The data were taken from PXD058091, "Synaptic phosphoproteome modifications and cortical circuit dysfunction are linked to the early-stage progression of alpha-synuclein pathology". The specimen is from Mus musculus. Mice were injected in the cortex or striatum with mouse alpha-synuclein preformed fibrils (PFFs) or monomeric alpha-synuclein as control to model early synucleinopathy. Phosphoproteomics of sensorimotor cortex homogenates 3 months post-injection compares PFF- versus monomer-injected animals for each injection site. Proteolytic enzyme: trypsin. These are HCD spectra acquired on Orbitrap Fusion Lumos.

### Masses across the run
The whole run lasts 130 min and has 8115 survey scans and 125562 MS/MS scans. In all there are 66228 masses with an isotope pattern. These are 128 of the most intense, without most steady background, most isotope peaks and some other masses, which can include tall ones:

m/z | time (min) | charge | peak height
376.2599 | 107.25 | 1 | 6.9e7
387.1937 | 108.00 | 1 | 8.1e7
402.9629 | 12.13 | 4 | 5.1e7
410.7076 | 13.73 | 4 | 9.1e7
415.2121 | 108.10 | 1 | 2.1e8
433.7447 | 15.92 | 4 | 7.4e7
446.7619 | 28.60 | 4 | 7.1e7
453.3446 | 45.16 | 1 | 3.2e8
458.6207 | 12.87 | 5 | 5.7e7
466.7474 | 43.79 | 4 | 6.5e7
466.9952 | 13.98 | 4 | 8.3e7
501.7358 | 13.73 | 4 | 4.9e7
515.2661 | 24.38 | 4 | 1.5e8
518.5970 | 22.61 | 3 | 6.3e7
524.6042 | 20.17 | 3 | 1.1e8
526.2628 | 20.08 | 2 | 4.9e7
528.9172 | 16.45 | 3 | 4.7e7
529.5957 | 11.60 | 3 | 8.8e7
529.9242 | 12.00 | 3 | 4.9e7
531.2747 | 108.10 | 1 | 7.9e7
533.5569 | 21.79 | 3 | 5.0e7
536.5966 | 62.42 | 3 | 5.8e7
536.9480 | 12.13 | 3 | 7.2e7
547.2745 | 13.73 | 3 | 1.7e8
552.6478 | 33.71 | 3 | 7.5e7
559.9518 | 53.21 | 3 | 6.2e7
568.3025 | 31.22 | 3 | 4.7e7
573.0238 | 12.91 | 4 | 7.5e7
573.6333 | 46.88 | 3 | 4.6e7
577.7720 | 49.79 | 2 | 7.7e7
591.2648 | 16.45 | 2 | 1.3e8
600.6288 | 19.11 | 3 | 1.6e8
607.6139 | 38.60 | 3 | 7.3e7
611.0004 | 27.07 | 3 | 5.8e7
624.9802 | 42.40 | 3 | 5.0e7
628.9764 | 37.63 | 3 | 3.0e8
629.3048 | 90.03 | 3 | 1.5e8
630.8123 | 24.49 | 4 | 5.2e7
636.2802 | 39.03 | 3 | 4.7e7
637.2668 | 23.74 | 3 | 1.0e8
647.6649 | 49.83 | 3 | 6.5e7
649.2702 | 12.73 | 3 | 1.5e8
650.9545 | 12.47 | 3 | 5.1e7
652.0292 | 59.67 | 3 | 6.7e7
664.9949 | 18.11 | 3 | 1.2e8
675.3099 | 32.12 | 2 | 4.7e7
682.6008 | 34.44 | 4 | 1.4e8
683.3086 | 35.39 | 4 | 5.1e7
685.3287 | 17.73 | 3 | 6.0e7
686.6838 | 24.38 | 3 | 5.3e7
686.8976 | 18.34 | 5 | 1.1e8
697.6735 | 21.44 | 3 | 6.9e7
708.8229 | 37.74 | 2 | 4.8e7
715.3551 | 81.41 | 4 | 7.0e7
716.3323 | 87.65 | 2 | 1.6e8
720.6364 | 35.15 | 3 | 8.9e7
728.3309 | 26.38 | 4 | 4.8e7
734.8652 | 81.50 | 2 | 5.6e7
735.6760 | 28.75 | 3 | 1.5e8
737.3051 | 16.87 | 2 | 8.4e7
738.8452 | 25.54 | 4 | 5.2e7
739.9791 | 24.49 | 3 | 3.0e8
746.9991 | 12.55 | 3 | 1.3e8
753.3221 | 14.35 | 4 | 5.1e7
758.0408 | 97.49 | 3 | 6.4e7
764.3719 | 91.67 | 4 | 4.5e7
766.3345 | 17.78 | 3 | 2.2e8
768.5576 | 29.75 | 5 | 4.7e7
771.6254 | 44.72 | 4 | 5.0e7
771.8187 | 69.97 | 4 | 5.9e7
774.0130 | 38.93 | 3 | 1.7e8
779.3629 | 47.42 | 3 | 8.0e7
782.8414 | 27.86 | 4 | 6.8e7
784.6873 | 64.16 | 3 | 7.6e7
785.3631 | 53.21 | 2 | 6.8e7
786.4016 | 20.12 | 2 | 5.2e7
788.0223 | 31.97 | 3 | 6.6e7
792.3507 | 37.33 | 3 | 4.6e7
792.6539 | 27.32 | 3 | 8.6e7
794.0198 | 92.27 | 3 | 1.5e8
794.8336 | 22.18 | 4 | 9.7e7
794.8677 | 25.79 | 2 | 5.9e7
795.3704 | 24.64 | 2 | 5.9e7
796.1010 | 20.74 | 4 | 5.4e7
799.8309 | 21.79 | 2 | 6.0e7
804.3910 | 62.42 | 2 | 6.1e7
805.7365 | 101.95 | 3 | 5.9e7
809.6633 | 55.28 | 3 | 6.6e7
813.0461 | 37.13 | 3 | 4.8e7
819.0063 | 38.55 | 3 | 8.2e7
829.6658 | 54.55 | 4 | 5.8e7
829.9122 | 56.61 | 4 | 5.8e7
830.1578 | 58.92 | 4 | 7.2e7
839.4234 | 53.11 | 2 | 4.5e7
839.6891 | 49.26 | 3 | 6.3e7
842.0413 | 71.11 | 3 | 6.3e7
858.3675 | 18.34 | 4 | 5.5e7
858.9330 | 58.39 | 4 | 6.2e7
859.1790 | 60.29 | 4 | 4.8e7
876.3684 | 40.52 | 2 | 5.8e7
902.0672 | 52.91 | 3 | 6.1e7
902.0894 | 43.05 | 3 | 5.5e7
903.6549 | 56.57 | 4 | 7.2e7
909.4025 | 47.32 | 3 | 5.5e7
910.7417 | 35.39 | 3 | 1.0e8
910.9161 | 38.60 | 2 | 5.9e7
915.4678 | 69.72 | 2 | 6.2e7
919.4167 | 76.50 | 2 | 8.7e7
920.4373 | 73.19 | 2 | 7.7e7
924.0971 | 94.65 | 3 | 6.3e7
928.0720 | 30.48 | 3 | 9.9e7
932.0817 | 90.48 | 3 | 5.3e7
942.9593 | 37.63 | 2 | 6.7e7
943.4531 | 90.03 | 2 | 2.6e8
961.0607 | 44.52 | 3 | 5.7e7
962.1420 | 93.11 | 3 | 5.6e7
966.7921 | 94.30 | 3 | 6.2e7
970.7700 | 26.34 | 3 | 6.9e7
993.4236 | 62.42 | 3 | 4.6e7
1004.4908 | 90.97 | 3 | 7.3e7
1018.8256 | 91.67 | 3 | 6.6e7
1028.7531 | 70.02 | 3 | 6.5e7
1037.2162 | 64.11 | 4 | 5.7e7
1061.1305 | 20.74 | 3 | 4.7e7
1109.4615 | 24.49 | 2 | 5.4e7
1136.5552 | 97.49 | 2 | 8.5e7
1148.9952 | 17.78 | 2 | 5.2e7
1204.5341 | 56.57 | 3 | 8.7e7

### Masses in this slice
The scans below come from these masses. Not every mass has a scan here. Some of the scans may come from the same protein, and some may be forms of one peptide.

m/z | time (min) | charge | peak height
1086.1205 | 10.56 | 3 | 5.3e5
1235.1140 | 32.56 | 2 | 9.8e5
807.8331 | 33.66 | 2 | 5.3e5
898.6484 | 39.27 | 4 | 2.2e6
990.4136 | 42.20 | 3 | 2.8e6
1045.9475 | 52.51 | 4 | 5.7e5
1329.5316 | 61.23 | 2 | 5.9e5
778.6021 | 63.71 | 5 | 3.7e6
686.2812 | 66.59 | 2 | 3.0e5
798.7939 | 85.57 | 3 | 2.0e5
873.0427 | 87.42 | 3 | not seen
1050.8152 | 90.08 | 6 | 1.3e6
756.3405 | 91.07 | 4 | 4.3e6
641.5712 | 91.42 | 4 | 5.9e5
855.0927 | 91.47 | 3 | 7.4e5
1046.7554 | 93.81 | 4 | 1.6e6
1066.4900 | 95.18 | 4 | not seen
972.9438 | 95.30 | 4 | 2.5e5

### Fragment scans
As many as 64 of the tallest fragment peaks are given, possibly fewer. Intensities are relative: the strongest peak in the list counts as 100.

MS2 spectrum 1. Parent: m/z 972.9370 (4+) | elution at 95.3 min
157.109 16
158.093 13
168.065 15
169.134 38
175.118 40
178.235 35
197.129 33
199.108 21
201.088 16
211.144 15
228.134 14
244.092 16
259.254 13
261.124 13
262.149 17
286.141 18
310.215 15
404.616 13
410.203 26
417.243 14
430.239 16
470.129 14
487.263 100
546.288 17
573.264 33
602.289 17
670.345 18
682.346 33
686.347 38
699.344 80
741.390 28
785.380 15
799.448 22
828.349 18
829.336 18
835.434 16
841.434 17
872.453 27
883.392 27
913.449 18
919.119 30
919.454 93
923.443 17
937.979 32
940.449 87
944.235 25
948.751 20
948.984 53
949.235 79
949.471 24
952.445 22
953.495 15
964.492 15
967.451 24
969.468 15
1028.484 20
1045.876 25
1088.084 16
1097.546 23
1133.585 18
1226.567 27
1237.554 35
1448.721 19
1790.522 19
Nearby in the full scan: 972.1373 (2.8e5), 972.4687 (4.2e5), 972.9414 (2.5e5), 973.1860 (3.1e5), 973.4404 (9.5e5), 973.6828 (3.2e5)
Ions assigned: 175.12 is y1; 262.15 is y2; 430.24 is y4; 487.26 is y5; 602.29 is y6; 699.34 is y7; 828.35 is b7; 1237.55 is b11; 157.11 is y1-H2O; 158.09 is y1-NH3; 883.39 is y9-H3PO4; 244.09 is internal DGA; 286.14 is internal GLD; 310.22 is internal LPV; 410.20 is internal PPSQ; 573.26 is internal PPSQY; 686.35 is internal PPSQYL
Putative IDs:
* ESGLDYYPPSQYLLPVLEQDGAENTQDS[Phospho]PDGPASR, moderate, 80%
From: E3 ubiquitin-protein ligase LRSAM1 (Lrsam1, Q80ZI6), if the peptide is right

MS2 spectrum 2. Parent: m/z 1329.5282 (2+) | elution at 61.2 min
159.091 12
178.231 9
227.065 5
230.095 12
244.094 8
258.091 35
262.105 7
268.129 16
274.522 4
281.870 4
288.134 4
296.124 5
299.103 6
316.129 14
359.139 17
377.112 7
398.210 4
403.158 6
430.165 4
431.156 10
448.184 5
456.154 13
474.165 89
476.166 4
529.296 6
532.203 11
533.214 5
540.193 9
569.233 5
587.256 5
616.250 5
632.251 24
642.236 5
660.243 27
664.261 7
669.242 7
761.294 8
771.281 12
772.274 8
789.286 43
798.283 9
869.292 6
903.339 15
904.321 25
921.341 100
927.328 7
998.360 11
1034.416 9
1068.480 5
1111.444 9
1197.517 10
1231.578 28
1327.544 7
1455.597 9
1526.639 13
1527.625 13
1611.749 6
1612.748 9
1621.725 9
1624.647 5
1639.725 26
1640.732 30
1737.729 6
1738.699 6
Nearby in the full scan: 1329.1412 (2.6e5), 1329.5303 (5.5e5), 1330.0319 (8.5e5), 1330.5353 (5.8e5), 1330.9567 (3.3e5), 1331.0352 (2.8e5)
Ions assigned: 262.11 is y2; 448.18 is y3; 664.26 is y5; 921.34 is y7; 1034.42 is y8; 529.30 is b5; 1624.65 is b14; 1737.73 is b15; 244.09 is y2-H2O; 430.17 is y3-H2O; 431.16 is y3-NH3; 903.34 is y7-H2O; 904.32 is y7-NH3; 1068.48 is b10-H3PO4; 1197.52 is b11-H3PO4; 1455.60 is b13-H3PO4; 1526.64 is b14-H3PO4; 1639.73 is b15-H3PO4; 359.14 is internal PC[Carbamidomethyl]T; 377.11 is internal C[Carbamidomethyl]TD; 474.17 is internal PC[Carbamidomethyl]TD; 532.20 is internal TDWE; 660.24 is internal PC[Carbamidomethyl]TDW; 789.29 is internal PC[Carbamidomethyl]TDWE; 159.09 is Imm-W; 1640.73 is b15-H3PO4 isotope
Putative IDs:
* IKEASPES[Phospho]EDEEEALPC[Carbamidomethyl]TDWEN, weak, 45%
* IKEAS[Phospho]PESEDEEEALPC[Carbamidomethyl]TDWEN, weak, 45%
The peaks do not settle the modification site.
From: Junction-mediating and -regulatory protein (Jmy, Q9QXM1)

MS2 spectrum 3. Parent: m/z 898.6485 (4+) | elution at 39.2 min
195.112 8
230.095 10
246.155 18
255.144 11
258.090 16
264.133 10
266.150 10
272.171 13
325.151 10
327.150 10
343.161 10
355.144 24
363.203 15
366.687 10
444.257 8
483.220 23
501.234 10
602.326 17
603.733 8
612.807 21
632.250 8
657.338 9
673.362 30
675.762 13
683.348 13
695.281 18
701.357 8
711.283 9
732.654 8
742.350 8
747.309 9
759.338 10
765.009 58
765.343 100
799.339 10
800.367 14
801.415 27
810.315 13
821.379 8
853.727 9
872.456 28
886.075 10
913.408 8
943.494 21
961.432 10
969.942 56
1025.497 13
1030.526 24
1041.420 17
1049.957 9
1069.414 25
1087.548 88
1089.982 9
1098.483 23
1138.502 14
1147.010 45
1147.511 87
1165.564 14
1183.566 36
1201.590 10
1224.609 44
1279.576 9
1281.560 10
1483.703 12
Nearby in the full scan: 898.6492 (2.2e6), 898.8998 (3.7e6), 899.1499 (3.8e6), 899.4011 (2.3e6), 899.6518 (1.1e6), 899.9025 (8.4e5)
Ions assigned: 272.17 is y2; 444.26 is y4; 602.33 is y6; 673.36 is y7; 801.42 is y8; 872.46 is y9; 943.49 is y10; 1030.53 is y11; 1087.55 is y12; 1224.61 is y13; 612.81 is y13^2+; 1483.70 is y15; 742.35 is y15^2+; 969.94 is y19^2+; 1049.96 is y20^2+; 1098.48 is y21^2+; 732.65 is y21^3+; 1147.01 is y22^2+; 765.01 is y22^3+; 1279.58 is y25^2+; 343.16 is b4; 501.23 is b6; 255.14 is y2-NH3; 961.43 is y19-NH3^2+; 1138.50 is y22-NH3^2+; 325.15 is b4-H2O; 483.22 is b6-H2O; 1201.59 is b14-H3PO4; 1281.56 is b14-H2O; 195.11 is internal PP; 230.10 is internal PC[Carbamidomethyl]-CO; 258.09 is internal PC[Carbamidomethyl]; 266.15 is internal PPA; 355.14 is internal PPC[Carbamidomethyl]; 363.20 is internal PPPA; 695.28 is internal PPC[Carbamidomethyl]PQD; 765.34 is y22^3+ isotope; 1147.51 is y22^2+ isotope
Putative IDs:
* GTPSGTPATS[Phospho]PPPAPPC[Carbamidomethyl]PQDDC[Carbamidomethyl]VHGSAAQASATAPR, moderate, 80%
* GTPSGTPAT[Phospho]SPPPAPPC[Carbamidomethyl]PQDDC[Carbamidomethyl]VHGSAAQASATAPR, very weak, 10%
* GTPSGT[Phospho]PATSPPPAPPC[Carbamidomethyl]PQDDC[Carbamidomethyl]VHGSAAQASATAPR, very weak, 5%
The peaks do not settle the modification site.
From: Hamartin (Tsc1, Q9EP53)

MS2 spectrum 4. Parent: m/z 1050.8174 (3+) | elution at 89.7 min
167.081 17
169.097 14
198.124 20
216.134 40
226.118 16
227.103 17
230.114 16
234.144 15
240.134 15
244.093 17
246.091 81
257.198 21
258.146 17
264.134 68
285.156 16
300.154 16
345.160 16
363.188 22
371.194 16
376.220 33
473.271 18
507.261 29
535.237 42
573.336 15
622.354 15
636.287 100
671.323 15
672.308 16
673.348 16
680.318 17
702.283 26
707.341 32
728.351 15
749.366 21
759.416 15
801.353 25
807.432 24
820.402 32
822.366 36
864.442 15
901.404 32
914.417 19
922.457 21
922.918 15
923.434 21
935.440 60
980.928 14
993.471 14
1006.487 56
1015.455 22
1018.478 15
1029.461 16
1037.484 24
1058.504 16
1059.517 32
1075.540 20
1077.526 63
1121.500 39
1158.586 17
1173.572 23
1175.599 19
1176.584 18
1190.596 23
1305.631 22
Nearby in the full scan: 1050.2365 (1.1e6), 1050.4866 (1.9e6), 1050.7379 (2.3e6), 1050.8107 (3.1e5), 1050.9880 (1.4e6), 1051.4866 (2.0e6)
Ions assigned: 376.22 is y3; 507.26 is y4; 707.34 is y6; 822.37 is y7; 935.44 is y8; 1006.49 is y9; 1077.53 is y10; 1190.60 is y11; 1305.63 is y12; 257.20 is b2; 473.27 is b4; 980.93 is b18^2+; 258.15 is y2-NH3; 1059.52 is y10-H2O; 1173.57 is y11-NH3; 300.15 is internal DLA; 371.19 is internal IEQ
Putative IDs:
* KKSEPSS[Phospho]PDHGSSAIEQDLAALDAEMTQK, weak, 45%
* KKSEPS[Phospho]SPDHGSSAIEQDLAALDAEMTQK, very weak, 15%
* KKSEPSSPDHGSS[Phospho]AIEQDLAALDAEMTQK, very weak, 15%
* KKSEPSSPDHGS[Phospho]SAIEQDLAALDAEMTQK, very weak, 10%
The peaks do not settle the modification site.
From: 1-phosphatidylinositol 4,5-bisphosphate phosphodiesterase beta-1 (Plcb1, Q9Z1B3)

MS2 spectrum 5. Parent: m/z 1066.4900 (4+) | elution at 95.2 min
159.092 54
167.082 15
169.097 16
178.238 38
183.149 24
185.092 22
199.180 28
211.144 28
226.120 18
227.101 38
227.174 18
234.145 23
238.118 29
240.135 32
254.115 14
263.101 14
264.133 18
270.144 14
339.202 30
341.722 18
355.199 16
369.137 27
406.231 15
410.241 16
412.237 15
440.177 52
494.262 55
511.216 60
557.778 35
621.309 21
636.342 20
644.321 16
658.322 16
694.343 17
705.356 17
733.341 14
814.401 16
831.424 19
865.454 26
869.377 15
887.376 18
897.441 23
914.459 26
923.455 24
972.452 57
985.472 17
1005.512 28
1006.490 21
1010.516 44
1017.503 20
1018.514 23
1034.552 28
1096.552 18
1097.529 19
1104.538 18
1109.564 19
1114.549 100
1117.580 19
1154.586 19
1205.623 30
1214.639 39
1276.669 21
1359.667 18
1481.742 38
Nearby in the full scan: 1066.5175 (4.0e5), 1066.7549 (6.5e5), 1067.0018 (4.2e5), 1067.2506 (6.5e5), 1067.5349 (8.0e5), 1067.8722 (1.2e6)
Ions assigned: 234.15 is y2; 494.26 is y4; 831.42 is y7; 1017.50 is y9; 1114.55 is y10; 557.78 is y10^2+; 1481.74 is y14; 972.45 is y18^2+; 227.17 is b2; 814.40 is y7-NH3; 1096.55 is y10-H2O; 1097.53 is y10-NH3; 923.46 is y18-H3PO4^2+; 199.18 is a2; 339.20 is internal PLQ; 355.20 is internal PSAV; 410.24 is internal PLQA; 159.09 is Imm-W; 1018.51 is y9 isotope
Putative IDs:
* LLPEPLQASLWS[Phospho]PSAVC[Carbamidomethyl]GMTTPPTS[Phospho]PGNVPADLSHPYSK, very weak, 25%
* LLPEPLQAS[Phospho]LWSPSAVC[Carbamidomethyl]GMTTPPTS[Phospho]PGNVPADLSHPYSK, very weak, 15%
The peaks do not settle the modification site.
From: Hamartin (Tsc1, Q9EP53), if the peptide is right

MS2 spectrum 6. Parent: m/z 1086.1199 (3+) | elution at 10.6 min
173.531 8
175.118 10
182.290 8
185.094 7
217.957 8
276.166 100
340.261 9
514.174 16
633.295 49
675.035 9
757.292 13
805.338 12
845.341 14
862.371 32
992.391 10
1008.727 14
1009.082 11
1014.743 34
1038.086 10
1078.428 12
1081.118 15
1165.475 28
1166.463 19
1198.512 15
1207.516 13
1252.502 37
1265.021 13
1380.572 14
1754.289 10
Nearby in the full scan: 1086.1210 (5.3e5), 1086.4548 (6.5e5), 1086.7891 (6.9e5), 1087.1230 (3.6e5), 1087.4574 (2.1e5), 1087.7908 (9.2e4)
Ions assigned: nothing assigned
Putative IDs: unassigned

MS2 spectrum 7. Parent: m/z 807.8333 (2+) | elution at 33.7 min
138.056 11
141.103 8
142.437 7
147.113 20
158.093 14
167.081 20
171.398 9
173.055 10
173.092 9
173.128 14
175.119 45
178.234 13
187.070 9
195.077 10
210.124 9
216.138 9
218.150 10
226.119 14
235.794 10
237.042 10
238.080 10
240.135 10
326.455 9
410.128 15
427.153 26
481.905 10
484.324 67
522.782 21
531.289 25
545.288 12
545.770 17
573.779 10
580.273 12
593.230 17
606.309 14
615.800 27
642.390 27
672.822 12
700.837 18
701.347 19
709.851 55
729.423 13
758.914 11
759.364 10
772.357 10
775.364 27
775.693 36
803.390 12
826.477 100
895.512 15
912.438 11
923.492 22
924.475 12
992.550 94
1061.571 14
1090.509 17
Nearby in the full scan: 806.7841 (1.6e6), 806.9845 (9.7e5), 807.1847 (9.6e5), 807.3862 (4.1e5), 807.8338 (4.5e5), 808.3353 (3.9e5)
Ions assigned: 175.12 is y1; 484.32 is y4; 642.39 is y6; 729.42 is y7; 826.48 is y8; 545.77 is y10^2+; 173.06 is b2; 158.09 is y1-NH3; 992.55 is y10-H3PO4; 580.27 is y11-H3PO4^2+; 615.80 is y12-H3PO4^2+; 672.82 is y13-H3PO4^2+; 427.15 is b5-H3PO4
Putative IDs:
* GDNAS[Phospho]PS[Phospho]PSGTPLVR, very strong, 99%
From: Superkiller complex protein 2 (Skic2, Q6NZR5)

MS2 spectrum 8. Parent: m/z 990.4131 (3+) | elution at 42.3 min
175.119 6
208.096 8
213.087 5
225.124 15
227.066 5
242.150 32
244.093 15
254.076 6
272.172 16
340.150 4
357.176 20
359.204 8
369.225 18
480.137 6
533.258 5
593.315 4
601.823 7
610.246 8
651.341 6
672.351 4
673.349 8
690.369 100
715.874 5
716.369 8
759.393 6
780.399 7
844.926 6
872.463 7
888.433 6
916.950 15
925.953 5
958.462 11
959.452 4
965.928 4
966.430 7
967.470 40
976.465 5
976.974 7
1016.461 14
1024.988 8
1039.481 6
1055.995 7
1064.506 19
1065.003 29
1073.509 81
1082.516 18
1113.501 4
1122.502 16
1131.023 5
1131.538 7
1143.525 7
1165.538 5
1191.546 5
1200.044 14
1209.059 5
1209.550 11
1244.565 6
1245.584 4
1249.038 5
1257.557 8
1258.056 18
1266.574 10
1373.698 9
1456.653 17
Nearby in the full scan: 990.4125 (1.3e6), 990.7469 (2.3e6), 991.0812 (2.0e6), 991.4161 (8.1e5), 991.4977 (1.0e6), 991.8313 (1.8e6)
Ions assigned: 175.12 is y1; 272.17 is y2; 359.20 is y3; 593.32 is y5; 690.37 is y6; 965.93 is y17^2+; 1016.46 is y18^2+; 1122.50 is y20^2+; 242.15 is b2; 357.18 is b3; 672.35 is y6-H2O; 759.39 is y7-H3PO4; 601.82 is y11-H3PO4^2+; 715.87 is y13-H3PO4^2+; 780.40 is y14-H3PO4^2+; 844.93 is y15-H3PO4^2+; 888.43 is y16-H3PO4^2+; 916.95 is y17-H3PO4^2+; 967.47 is y18-H3PO4^2+; 1024.99 is y19-H3PO4^2+; 1073.51 is y20-H3PO4^2+; 1113.50 is y20-H2O^2+; 1131.02 is y21-H3PO4^2+; 225.12 is b2-NH3; 340.15 is b3-NH3; 213.09 is internal DP; 244.09 is internal QD; 716.37 is y13-H3PO4^2+ isotope; 966.43 is y17^2+ isotope
Putative IDs:
* LQDSS[Phospho]DPDTGSEEEVSSRLS[Phospho]PPHSPR, weak, 55%
* LQDS[Phospho]SDPDTGSEEEVSSRLS[Phospho]PPHSPR, very weak, 35%
The peaks do not settle the modification site.
From: Rho guanine nucleotide exchange factor 2 (Arhgef2, Q60875)

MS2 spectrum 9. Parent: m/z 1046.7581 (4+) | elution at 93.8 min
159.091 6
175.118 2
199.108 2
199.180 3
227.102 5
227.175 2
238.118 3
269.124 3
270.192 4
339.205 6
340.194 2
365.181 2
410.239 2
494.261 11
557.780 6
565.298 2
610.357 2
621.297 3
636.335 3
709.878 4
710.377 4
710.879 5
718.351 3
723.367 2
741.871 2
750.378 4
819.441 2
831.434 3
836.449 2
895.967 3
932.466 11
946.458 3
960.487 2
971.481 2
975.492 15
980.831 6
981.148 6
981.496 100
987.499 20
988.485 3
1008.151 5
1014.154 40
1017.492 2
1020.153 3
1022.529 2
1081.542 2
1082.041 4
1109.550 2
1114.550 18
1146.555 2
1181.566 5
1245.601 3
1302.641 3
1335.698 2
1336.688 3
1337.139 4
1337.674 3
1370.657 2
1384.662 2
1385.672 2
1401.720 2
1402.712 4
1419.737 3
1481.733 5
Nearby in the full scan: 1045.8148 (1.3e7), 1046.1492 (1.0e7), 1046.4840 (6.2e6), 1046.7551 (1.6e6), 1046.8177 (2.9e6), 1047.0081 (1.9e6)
Ions assigned: 199.11 is y3^2+; 494.26 is y4; 718.35 is y6; 831.43 is y7; 946.46 is y8; 1017.49 is y9; 1114.55 is y10; 557.78 is y10^2+; 1481.73 is y14; 932.47 is y18^2+; 227.18 is b2; 199.18 is a2; 159.09 is Imm-W
Putative IDs:
* LLPEPLQASLWS[Phospho]PSAVC[Carbamidomethyl]GMTTPPTSPGNVPADLSHPYSK with an M+1 precursor, weak, 45%
* LLPEPLQASLWSPSAVC[Carbamidomethyl]GMTT[Phospho]PPTSPGNVPADLSHPYSK with an M+1 precursor, very weak, 15%
* LLPEPLQAS[Phospho]LWSPSAVC[Carbamidomethyl]GMTTPPTSPGNVPADLSHPYSK with an M+1 precursor, very weak, 10%
* LLPEPLQASLWSPS[Phospho]AVC[Carbamidomethyl]GMTTPPTSPGNVPADLSHPYSK with an M+1 precursor, very weak, 10%
The peaks do not settle the modification site.
From: Hamartin (Tsc1, Q9EP53)

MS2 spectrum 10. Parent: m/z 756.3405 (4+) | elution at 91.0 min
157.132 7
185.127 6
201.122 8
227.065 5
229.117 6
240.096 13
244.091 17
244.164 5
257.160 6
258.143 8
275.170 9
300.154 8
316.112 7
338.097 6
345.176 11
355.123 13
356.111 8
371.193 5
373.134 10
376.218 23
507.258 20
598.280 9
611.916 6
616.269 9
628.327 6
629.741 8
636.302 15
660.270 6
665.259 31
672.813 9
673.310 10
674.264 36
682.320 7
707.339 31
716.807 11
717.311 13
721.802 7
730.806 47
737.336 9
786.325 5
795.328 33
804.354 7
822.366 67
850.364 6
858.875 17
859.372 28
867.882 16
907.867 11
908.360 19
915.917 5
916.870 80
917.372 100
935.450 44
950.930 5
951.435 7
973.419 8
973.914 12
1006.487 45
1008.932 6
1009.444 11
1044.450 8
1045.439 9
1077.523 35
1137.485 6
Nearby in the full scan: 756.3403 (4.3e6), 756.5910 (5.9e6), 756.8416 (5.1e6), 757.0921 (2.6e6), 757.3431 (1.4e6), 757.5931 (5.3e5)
Ions assigned: 275.17 is y2; 376.22 is y3; 507.26 is y4; 636.30 is y5; 707.34 is y6; 822.37 is y7; 935.45 is y8; 1006.49 is y9; 1077.52 is y10; 345.18 is b3; 674.26 is b13^2+; 730.81 is b14^2+; 795.33 is b15^2+; 916.87 is b17^2+; 973.42 is b18^2+; 1008.93 is b19^2+; 1044.45 is b20^2+; 257.16 is y2-H2O; 258.14 is y2-NH3; 804.35 is y7-H2O; 598.28 is b6-H3PO4; 629.74 is b12-H2O^2+; 665.26 is b13-H2O^2+; 721.80 is b14-H2O^2+; 786.33 is b15-H2O^2+; 867.88 is b17-H3PO4^2+; 907.87 is b17-H2O^2+; 908.36 is b17-NH3^2+; 157.13 is internal AI-CO; 185.13 is internal AI; 201.12 is internal DL-CO; 229.12 is internal DL; 244.09 is internal QD; 300.15 is internal DLA; 316.11 is internal DAE; 355.12 is internal EQD-H2O; 371.19 is internal IEQ; 373.13 is internal EQD; 917.37 is b17^2+ isotope; 973.91 is b18^2+ isotope
Putative IDs:
* KSEPSS[Phospho]PDHGSSAIEQDLAALDAEMTQK, weak, 55%
* KSEPS[Phospho]SPDHGSSAIEQDLAALDAEMTQK, very weak, 30%
* KSEPSSPDHGS[Phospho]SAIEQDLAALDAEMTQK, very weak, 5%
The peaks do not settle the modification site.
From: 1-phosphatidylinositol 4,5-bisphosphate phosphodiesterase beta-1 (Plcb1, Q9Z1B3)

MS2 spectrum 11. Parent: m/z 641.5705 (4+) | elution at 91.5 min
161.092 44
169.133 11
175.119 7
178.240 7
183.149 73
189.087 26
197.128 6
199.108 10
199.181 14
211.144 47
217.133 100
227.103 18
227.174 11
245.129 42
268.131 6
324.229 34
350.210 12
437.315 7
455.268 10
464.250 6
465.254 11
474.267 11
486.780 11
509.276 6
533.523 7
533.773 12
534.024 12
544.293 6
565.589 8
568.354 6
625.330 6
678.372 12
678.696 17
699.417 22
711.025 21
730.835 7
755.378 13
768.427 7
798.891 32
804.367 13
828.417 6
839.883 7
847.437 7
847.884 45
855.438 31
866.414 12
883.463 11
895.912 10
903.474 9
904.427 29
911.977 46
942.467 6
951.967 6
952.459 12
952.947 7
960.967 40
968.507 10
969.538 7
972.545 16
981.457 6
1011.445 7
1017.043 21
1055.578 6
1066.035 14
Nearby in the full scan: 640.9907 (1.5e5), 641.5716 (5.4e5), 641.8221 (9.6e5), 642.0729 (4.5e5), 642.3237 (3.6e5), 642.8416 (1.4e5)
Ions assigned: 474.27 is y4; 699.42 is y6; 350.21 is y6^2+; 866.41 is y7; 981.46 is y8; 730.84 is y12^2+; 804.37 is y13^2+; 847.88 is y14^2+; 565.59 is y14^3+; 904.43 is y15^2+; 960.97 is y16^2+; 1066.04 is y18^2+; 711.03 is y18^3+; 189.09 is b2; 768.43 is y7-H3PO4; 883.46 is y8-H3PO4; 755.38 is y13-H3PO4^2+; 798.89 is y14-H3PO4^2+; 855.44 is y15-H3PO4^2+; 895.91 is y15-NH3^2+; 911.98 is y16-H3PO4^2+; 951.97 is y16-H2O^2+; 952.46 is y16-NH3^2+; 968.51 is y17-H3PO4^2+; 1017.04 is y18-H3PO4^2+; 268.13 is b3-H2O; 625.33 is b6-H2O; 161.09 is a2; 183.15 is internal PI-CO; 199.18 is internal IL-CO; 211.14 is internal PI; 217.13 is internal PF-CO; 227.17 is internal IL; 245.13 is internal PF; 324.23 is internal PIL; 437.32 is internal PILL; 455.27 is internal PFPI; 568.35 is internal PFPIL
Putative IDs:
* TSPFPILLSFENHVDS[Phospho]PKQQAK, very strong, 99%
From: 1-phosphatidylinositol 4,5-bisphosphate phosphodiesterase beta-1 (Plcb1, Q9Z1B3)

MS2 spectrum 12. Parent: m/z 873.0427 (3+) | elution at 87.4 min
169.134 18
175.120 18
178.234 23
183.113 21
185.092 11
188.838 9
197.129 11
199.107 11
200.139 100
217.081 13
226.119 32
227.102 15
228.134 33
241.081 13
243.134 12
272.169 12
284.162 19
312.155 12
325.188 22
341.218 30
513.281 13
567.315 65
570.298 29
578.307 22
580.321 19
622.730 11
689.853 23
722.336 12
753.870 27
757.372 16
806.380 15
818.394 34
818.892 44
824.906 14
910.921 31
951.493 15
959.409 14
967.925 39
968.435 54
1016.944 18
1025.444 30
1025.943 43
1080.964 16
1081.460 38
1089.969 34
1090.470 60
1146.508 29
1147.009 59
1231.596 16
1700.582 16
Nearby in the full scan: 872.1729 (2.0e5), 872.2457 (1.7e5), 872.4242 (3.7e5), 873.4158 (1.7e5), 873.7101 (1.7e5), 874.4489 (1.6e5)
Ions assigned: 175.12 is y1; 272.17 is y2; 513.28 is y5; 570.30 is y6; 567.32 is y10^2+; 753.87 is y13^2+; 818.39 is y14^2+; 959.41 is y16^2+; 228.13 is b2; 341.22 is b3; 967.93 is y17-H3PO4^2+; 1025.44 is y18-H3PO4^2+; 1089.97 is y19-H3PO4^2+; 1146.51 is y20-H3PO4^2+; 200.14 is a2; 818.89 is y14^2+ isotope; 968.44 is y17-H3PO4^2+ isotope; 1025.94 is y18-H3PO4^2+ isotope; 1090.47 is y19-H3PO4^2+ isotope; 1147.01 is y20-H3PO4^2+ isotope
Putative IDs:
* NLLEDDS[Phospho]DEEEDFFLRGPSGPR, very strong, 99%
From: Vesicle-associated membrane protein 4 (Vamp4, O70480)

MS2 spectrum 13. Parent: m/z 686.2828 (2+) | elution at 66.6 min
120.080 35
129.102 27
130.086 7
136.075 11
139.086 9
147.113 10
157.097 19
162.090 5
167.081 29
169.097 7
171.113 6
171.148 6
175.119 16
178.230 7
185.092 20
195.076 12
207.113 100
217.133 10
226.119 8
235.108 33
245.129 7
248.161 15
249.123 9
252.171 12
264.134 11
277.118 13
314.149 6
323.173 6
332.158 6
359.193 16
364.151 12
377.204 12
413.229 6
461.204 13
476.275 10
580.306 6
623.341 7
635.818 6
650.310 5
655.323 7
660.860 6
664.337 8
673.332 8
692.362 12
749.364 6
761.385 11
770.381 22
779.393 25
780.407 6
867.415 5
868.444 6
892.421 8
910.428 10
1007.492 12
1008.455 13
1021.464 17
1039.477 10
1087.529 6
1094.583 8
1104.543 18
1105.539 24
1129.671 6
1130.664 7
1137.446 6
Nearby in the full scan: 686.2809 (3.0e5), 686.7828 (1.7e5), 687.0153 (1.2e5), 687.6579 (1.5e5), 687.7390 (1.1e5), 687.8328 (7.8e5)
Ions assigned: 147.11 is y1; 248.16 is y2; 377.20 is y3; 476.28 is y4; 623.34 is y5; 1137.45 is y9; 235.11 is b2; 364.15 is b3; 129.10 is y1-H2O; 130.09 is y1-NH3; 359.19 is y3-H2O; 692.36 is y6-H3PO4; 779.39 is y7-H3PO4; 910.43 is y8-H3PO4; 1039.48 is y9-H3PO4; 207.11 is a2; 120.08 is Imm-F
Putative IDs:
* SFEMSS[Phospho]FVETK, moderate, 80%
* SFEMS[Phospho]SFVETK, very weak, 15%
The peaks do not settle the modification site.
From: 1-phosphatidylinositol 4,5-bisphosphate phosphodiesterase beta-1 (Plcb1, Q9Z1B3)

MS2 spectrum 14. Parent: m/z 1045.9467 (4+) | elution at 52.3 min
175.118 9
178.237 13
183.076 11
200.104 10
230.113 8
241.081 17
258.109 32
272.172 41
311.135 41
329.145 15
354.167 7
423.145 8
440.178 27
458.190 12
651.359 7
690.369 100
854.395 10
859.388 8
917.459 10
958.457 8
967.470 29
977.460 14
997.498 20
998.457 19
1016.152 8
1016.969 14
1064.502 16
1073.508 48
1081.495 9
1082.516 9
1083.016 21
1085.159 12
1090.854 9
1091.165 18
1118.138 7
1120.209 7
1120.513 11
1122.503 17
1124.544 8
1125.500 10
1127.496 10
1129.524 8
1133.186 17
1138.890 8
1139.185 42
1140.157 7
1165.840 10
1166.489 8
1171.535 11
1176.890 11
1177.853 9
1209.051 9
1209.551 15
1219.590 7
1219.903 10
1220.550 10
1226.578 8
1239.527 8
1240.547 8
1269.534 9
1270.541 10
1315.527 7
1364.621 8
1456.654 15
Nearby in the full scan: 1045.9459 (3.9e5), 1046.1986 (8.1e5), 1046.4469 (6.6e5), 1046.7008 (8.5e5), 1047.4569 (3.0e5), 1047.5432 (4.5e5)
Ions assigned: 175.12 is y1; 272.17 is y2; 690.37 is y6; 1122.50 is y20^2+; 329.15 is b3; 458.19 is b4; 651.36 is y12-H3PO4^2+; 967.47 is y18-H3PO4^2+; 1073.51 is y20-H3PO4^2+; 183.08 is b2-H2O; 311.14 is b3-H2O; 440.18 is b4-H2O
Putative IDs:
* EAQELGS[Phospho]PEDRLQDSSDPDTGSEEEVSSRLS[Phospho]PPHSPR, very weak, 30%
* EAQELGS[Phospho]PEDRLQDSSDPDTGSEEEVS[Phospho]SRLSPPHSPR, very weak, 10%
* EAQELGS[Phospho]PEDRLQDSSDPDTGSEEEVSS[Phospho]RLSPPHSPR, very weak, 5%
The peaks do not settle the modification site.
From: Rho guanine nucleotide exchange factor 2 (Arhgef2, Q60875), if the peptide is right

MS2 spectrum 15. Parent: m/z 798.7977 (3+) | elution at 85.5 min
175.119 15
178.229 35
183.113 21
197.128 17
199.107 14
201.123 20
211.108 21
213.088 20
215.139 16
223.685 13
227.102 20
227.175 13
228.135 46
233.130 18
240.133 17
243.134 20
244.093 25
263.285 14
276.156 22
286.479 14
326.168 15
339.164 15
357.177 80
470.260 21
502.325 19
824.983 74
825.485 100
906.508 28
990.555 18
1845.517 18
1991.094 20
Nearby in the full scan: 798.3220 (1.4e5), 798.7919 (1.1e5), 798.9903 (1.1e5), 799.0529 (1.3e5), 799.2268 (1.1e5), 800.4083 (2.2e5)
Ions assigned: 276.16 is y2; 502.33 is y4; 824.98 is y14^2+; 906.51 is y15^2+; 228.14 is b2; 357.18 is b3; 470.26 is b4; 211.11 is b2-NH3; 339.16 is b3-H2O; 215.14 is internal EI-CO; 227.18 is internal IL; 243.13 is internal EI; 244.09 is internal NE; 825.49 is y14^2+ isotope
Putative IDs:
* LNEILYPPLKQEQVQVLIEK, strong, 90%
From: 1-phosphatidylinositol 4,5-bisphosphate phosphodiesterase beta-1 (Plcb1, Q9Z1B3)

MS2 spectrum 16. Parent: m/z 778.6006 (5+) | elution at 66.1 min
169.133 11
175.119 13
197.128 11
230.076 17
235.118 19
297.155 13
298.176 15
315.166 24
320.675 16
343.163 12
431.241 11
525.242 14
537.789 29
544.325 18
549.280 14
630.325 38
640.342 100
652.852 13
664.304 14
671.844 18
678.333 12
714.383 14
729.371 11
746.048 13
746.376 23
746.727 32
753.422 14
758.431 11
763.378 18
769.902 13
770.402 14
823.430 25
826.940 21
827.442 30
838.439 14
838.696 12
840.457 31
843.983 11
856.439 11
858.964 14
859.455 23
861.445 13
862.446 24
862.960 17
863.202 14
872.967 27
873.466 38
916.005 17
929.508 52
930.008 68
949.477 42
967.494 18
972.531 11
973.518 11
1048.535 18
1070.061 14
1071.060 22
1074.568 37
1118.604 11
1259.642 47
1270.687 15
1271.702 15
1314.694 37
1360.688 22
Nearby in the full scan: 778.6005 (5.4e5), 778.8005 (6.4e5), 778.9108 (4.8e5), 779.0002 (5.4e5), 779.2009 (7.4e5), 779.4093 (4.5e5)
Ions assigned: nothing assigned
Putative IDs: unidentified
Part of the spectrum fits: VPTPNVSVVDLTC[Carbamidomethyl]R (2+), giving 175.12 is y1; 197.13 is b2; 298.18 is b3; 549.28 is y4; 664.30 is y5; 763.38 is y6; 862.45 is y7; 949.48 is y8; 1259.64 is y11; 1360.69 is y12

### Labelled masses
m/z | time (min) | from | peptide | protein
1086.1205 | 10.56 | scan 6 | unassigned | -
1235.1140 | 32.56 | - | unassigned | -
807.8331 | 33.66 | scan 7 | GDNAS[Phospho]PS[Phospho]PSGTPLVR | Skic2
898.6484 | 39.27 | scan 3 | GTPSGTPATS[Phospho]PPPAPPC[Carbamidomethyl]PQDDC[Carbamidomethyl]VHGSAAQASATAPR (site uncertain) | Tsc1
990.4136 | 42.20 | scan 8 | LQDSS[Phospho]DPDTGSEEEVSSRLS[Phospho]PPHSPR (site uncertain) | Arhgef2
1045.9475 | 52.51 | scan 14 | EAQELGS[Phospho]PEDRLQDSSDPDTGSEEEVSSRLS[Phospho]PPHSPR (only a guess) | Arhgef2, if the peptide is right
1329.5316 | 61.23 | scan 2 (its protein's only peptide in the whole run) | IKEASPES[Phospho]EDEEEALPC[Carbamidomethyl]TDWEN (site uncertain) | Jmy (rests on one peptide)
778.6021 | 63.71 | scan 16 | unassigned | -
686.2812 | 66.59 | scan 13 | SFEMSS[Phospho]FVETK (site uncertain) | Plcb1
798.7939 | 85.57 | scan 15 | LNEILYPPLKQEQVQVLIEK | Plcb1
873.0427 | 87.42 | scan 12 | NLLEDDS[Phospho]DEEEDFFLRGPSGPR | Vamp4
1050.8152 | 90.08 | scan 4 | KKSEPSS[Phospho]PDHGSSAIEQDLAALDAEMTQK (site uncertain) | Plcb1
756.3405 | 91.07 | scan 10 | KSEPSS[Phospho]PDHGSSAIEQDLAALDAEMTQK (site uncertain) | Plcb1
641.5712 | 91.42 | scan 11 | TSPFPILLSFENHVDS[Phospho]PKQQAK | Plcb1
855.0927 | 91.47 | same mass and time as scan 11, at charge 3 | TSPFPILLSFENHVDS[Phospho]PKQQAK | Plcb1
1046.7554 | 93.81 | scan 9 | LLPEPLQASLWS[Phospho]PSAVC[Carbamidomethyl]GMTTPPTSPGNVPADLSHPYSK with an M+1 precursor (site uncertain) | Tsc1
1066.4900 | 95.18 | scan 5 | LLPEPLQASLWS[Phospho]PSAVC[Carbamidomethyl]GMTTPPTS[Phospho]PGNVPADLSHPYSK (only a guess) | Tsc1, if the peptide is right
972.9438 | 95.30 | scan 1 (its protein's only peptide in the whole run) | ESGLDYYPPSQYLLPVLEQDGAENTQDS[Phospho]PDGPASR (uncertain) | Lrsam1, if the peptide is right (rests on one peptide)

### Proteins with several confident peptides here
- Scans 3 and 9: 2 peptides of Hamartin (Tsc1, Q9EP53). These scans cover residues 337-375 and 385-420 of its 1161 residues. Scan 5 may belong here too.
- Scans 4, 10, 11, 13 and 15: 5 peptides of 1-phosphatidylinositol 4,5-bisphosphate phosphodiesterase beta-1 (Plcb1, Q9Z1B3). These scans cover residues 258-277, 402-423, 564-574 and 976-1004 of its 1216 residues.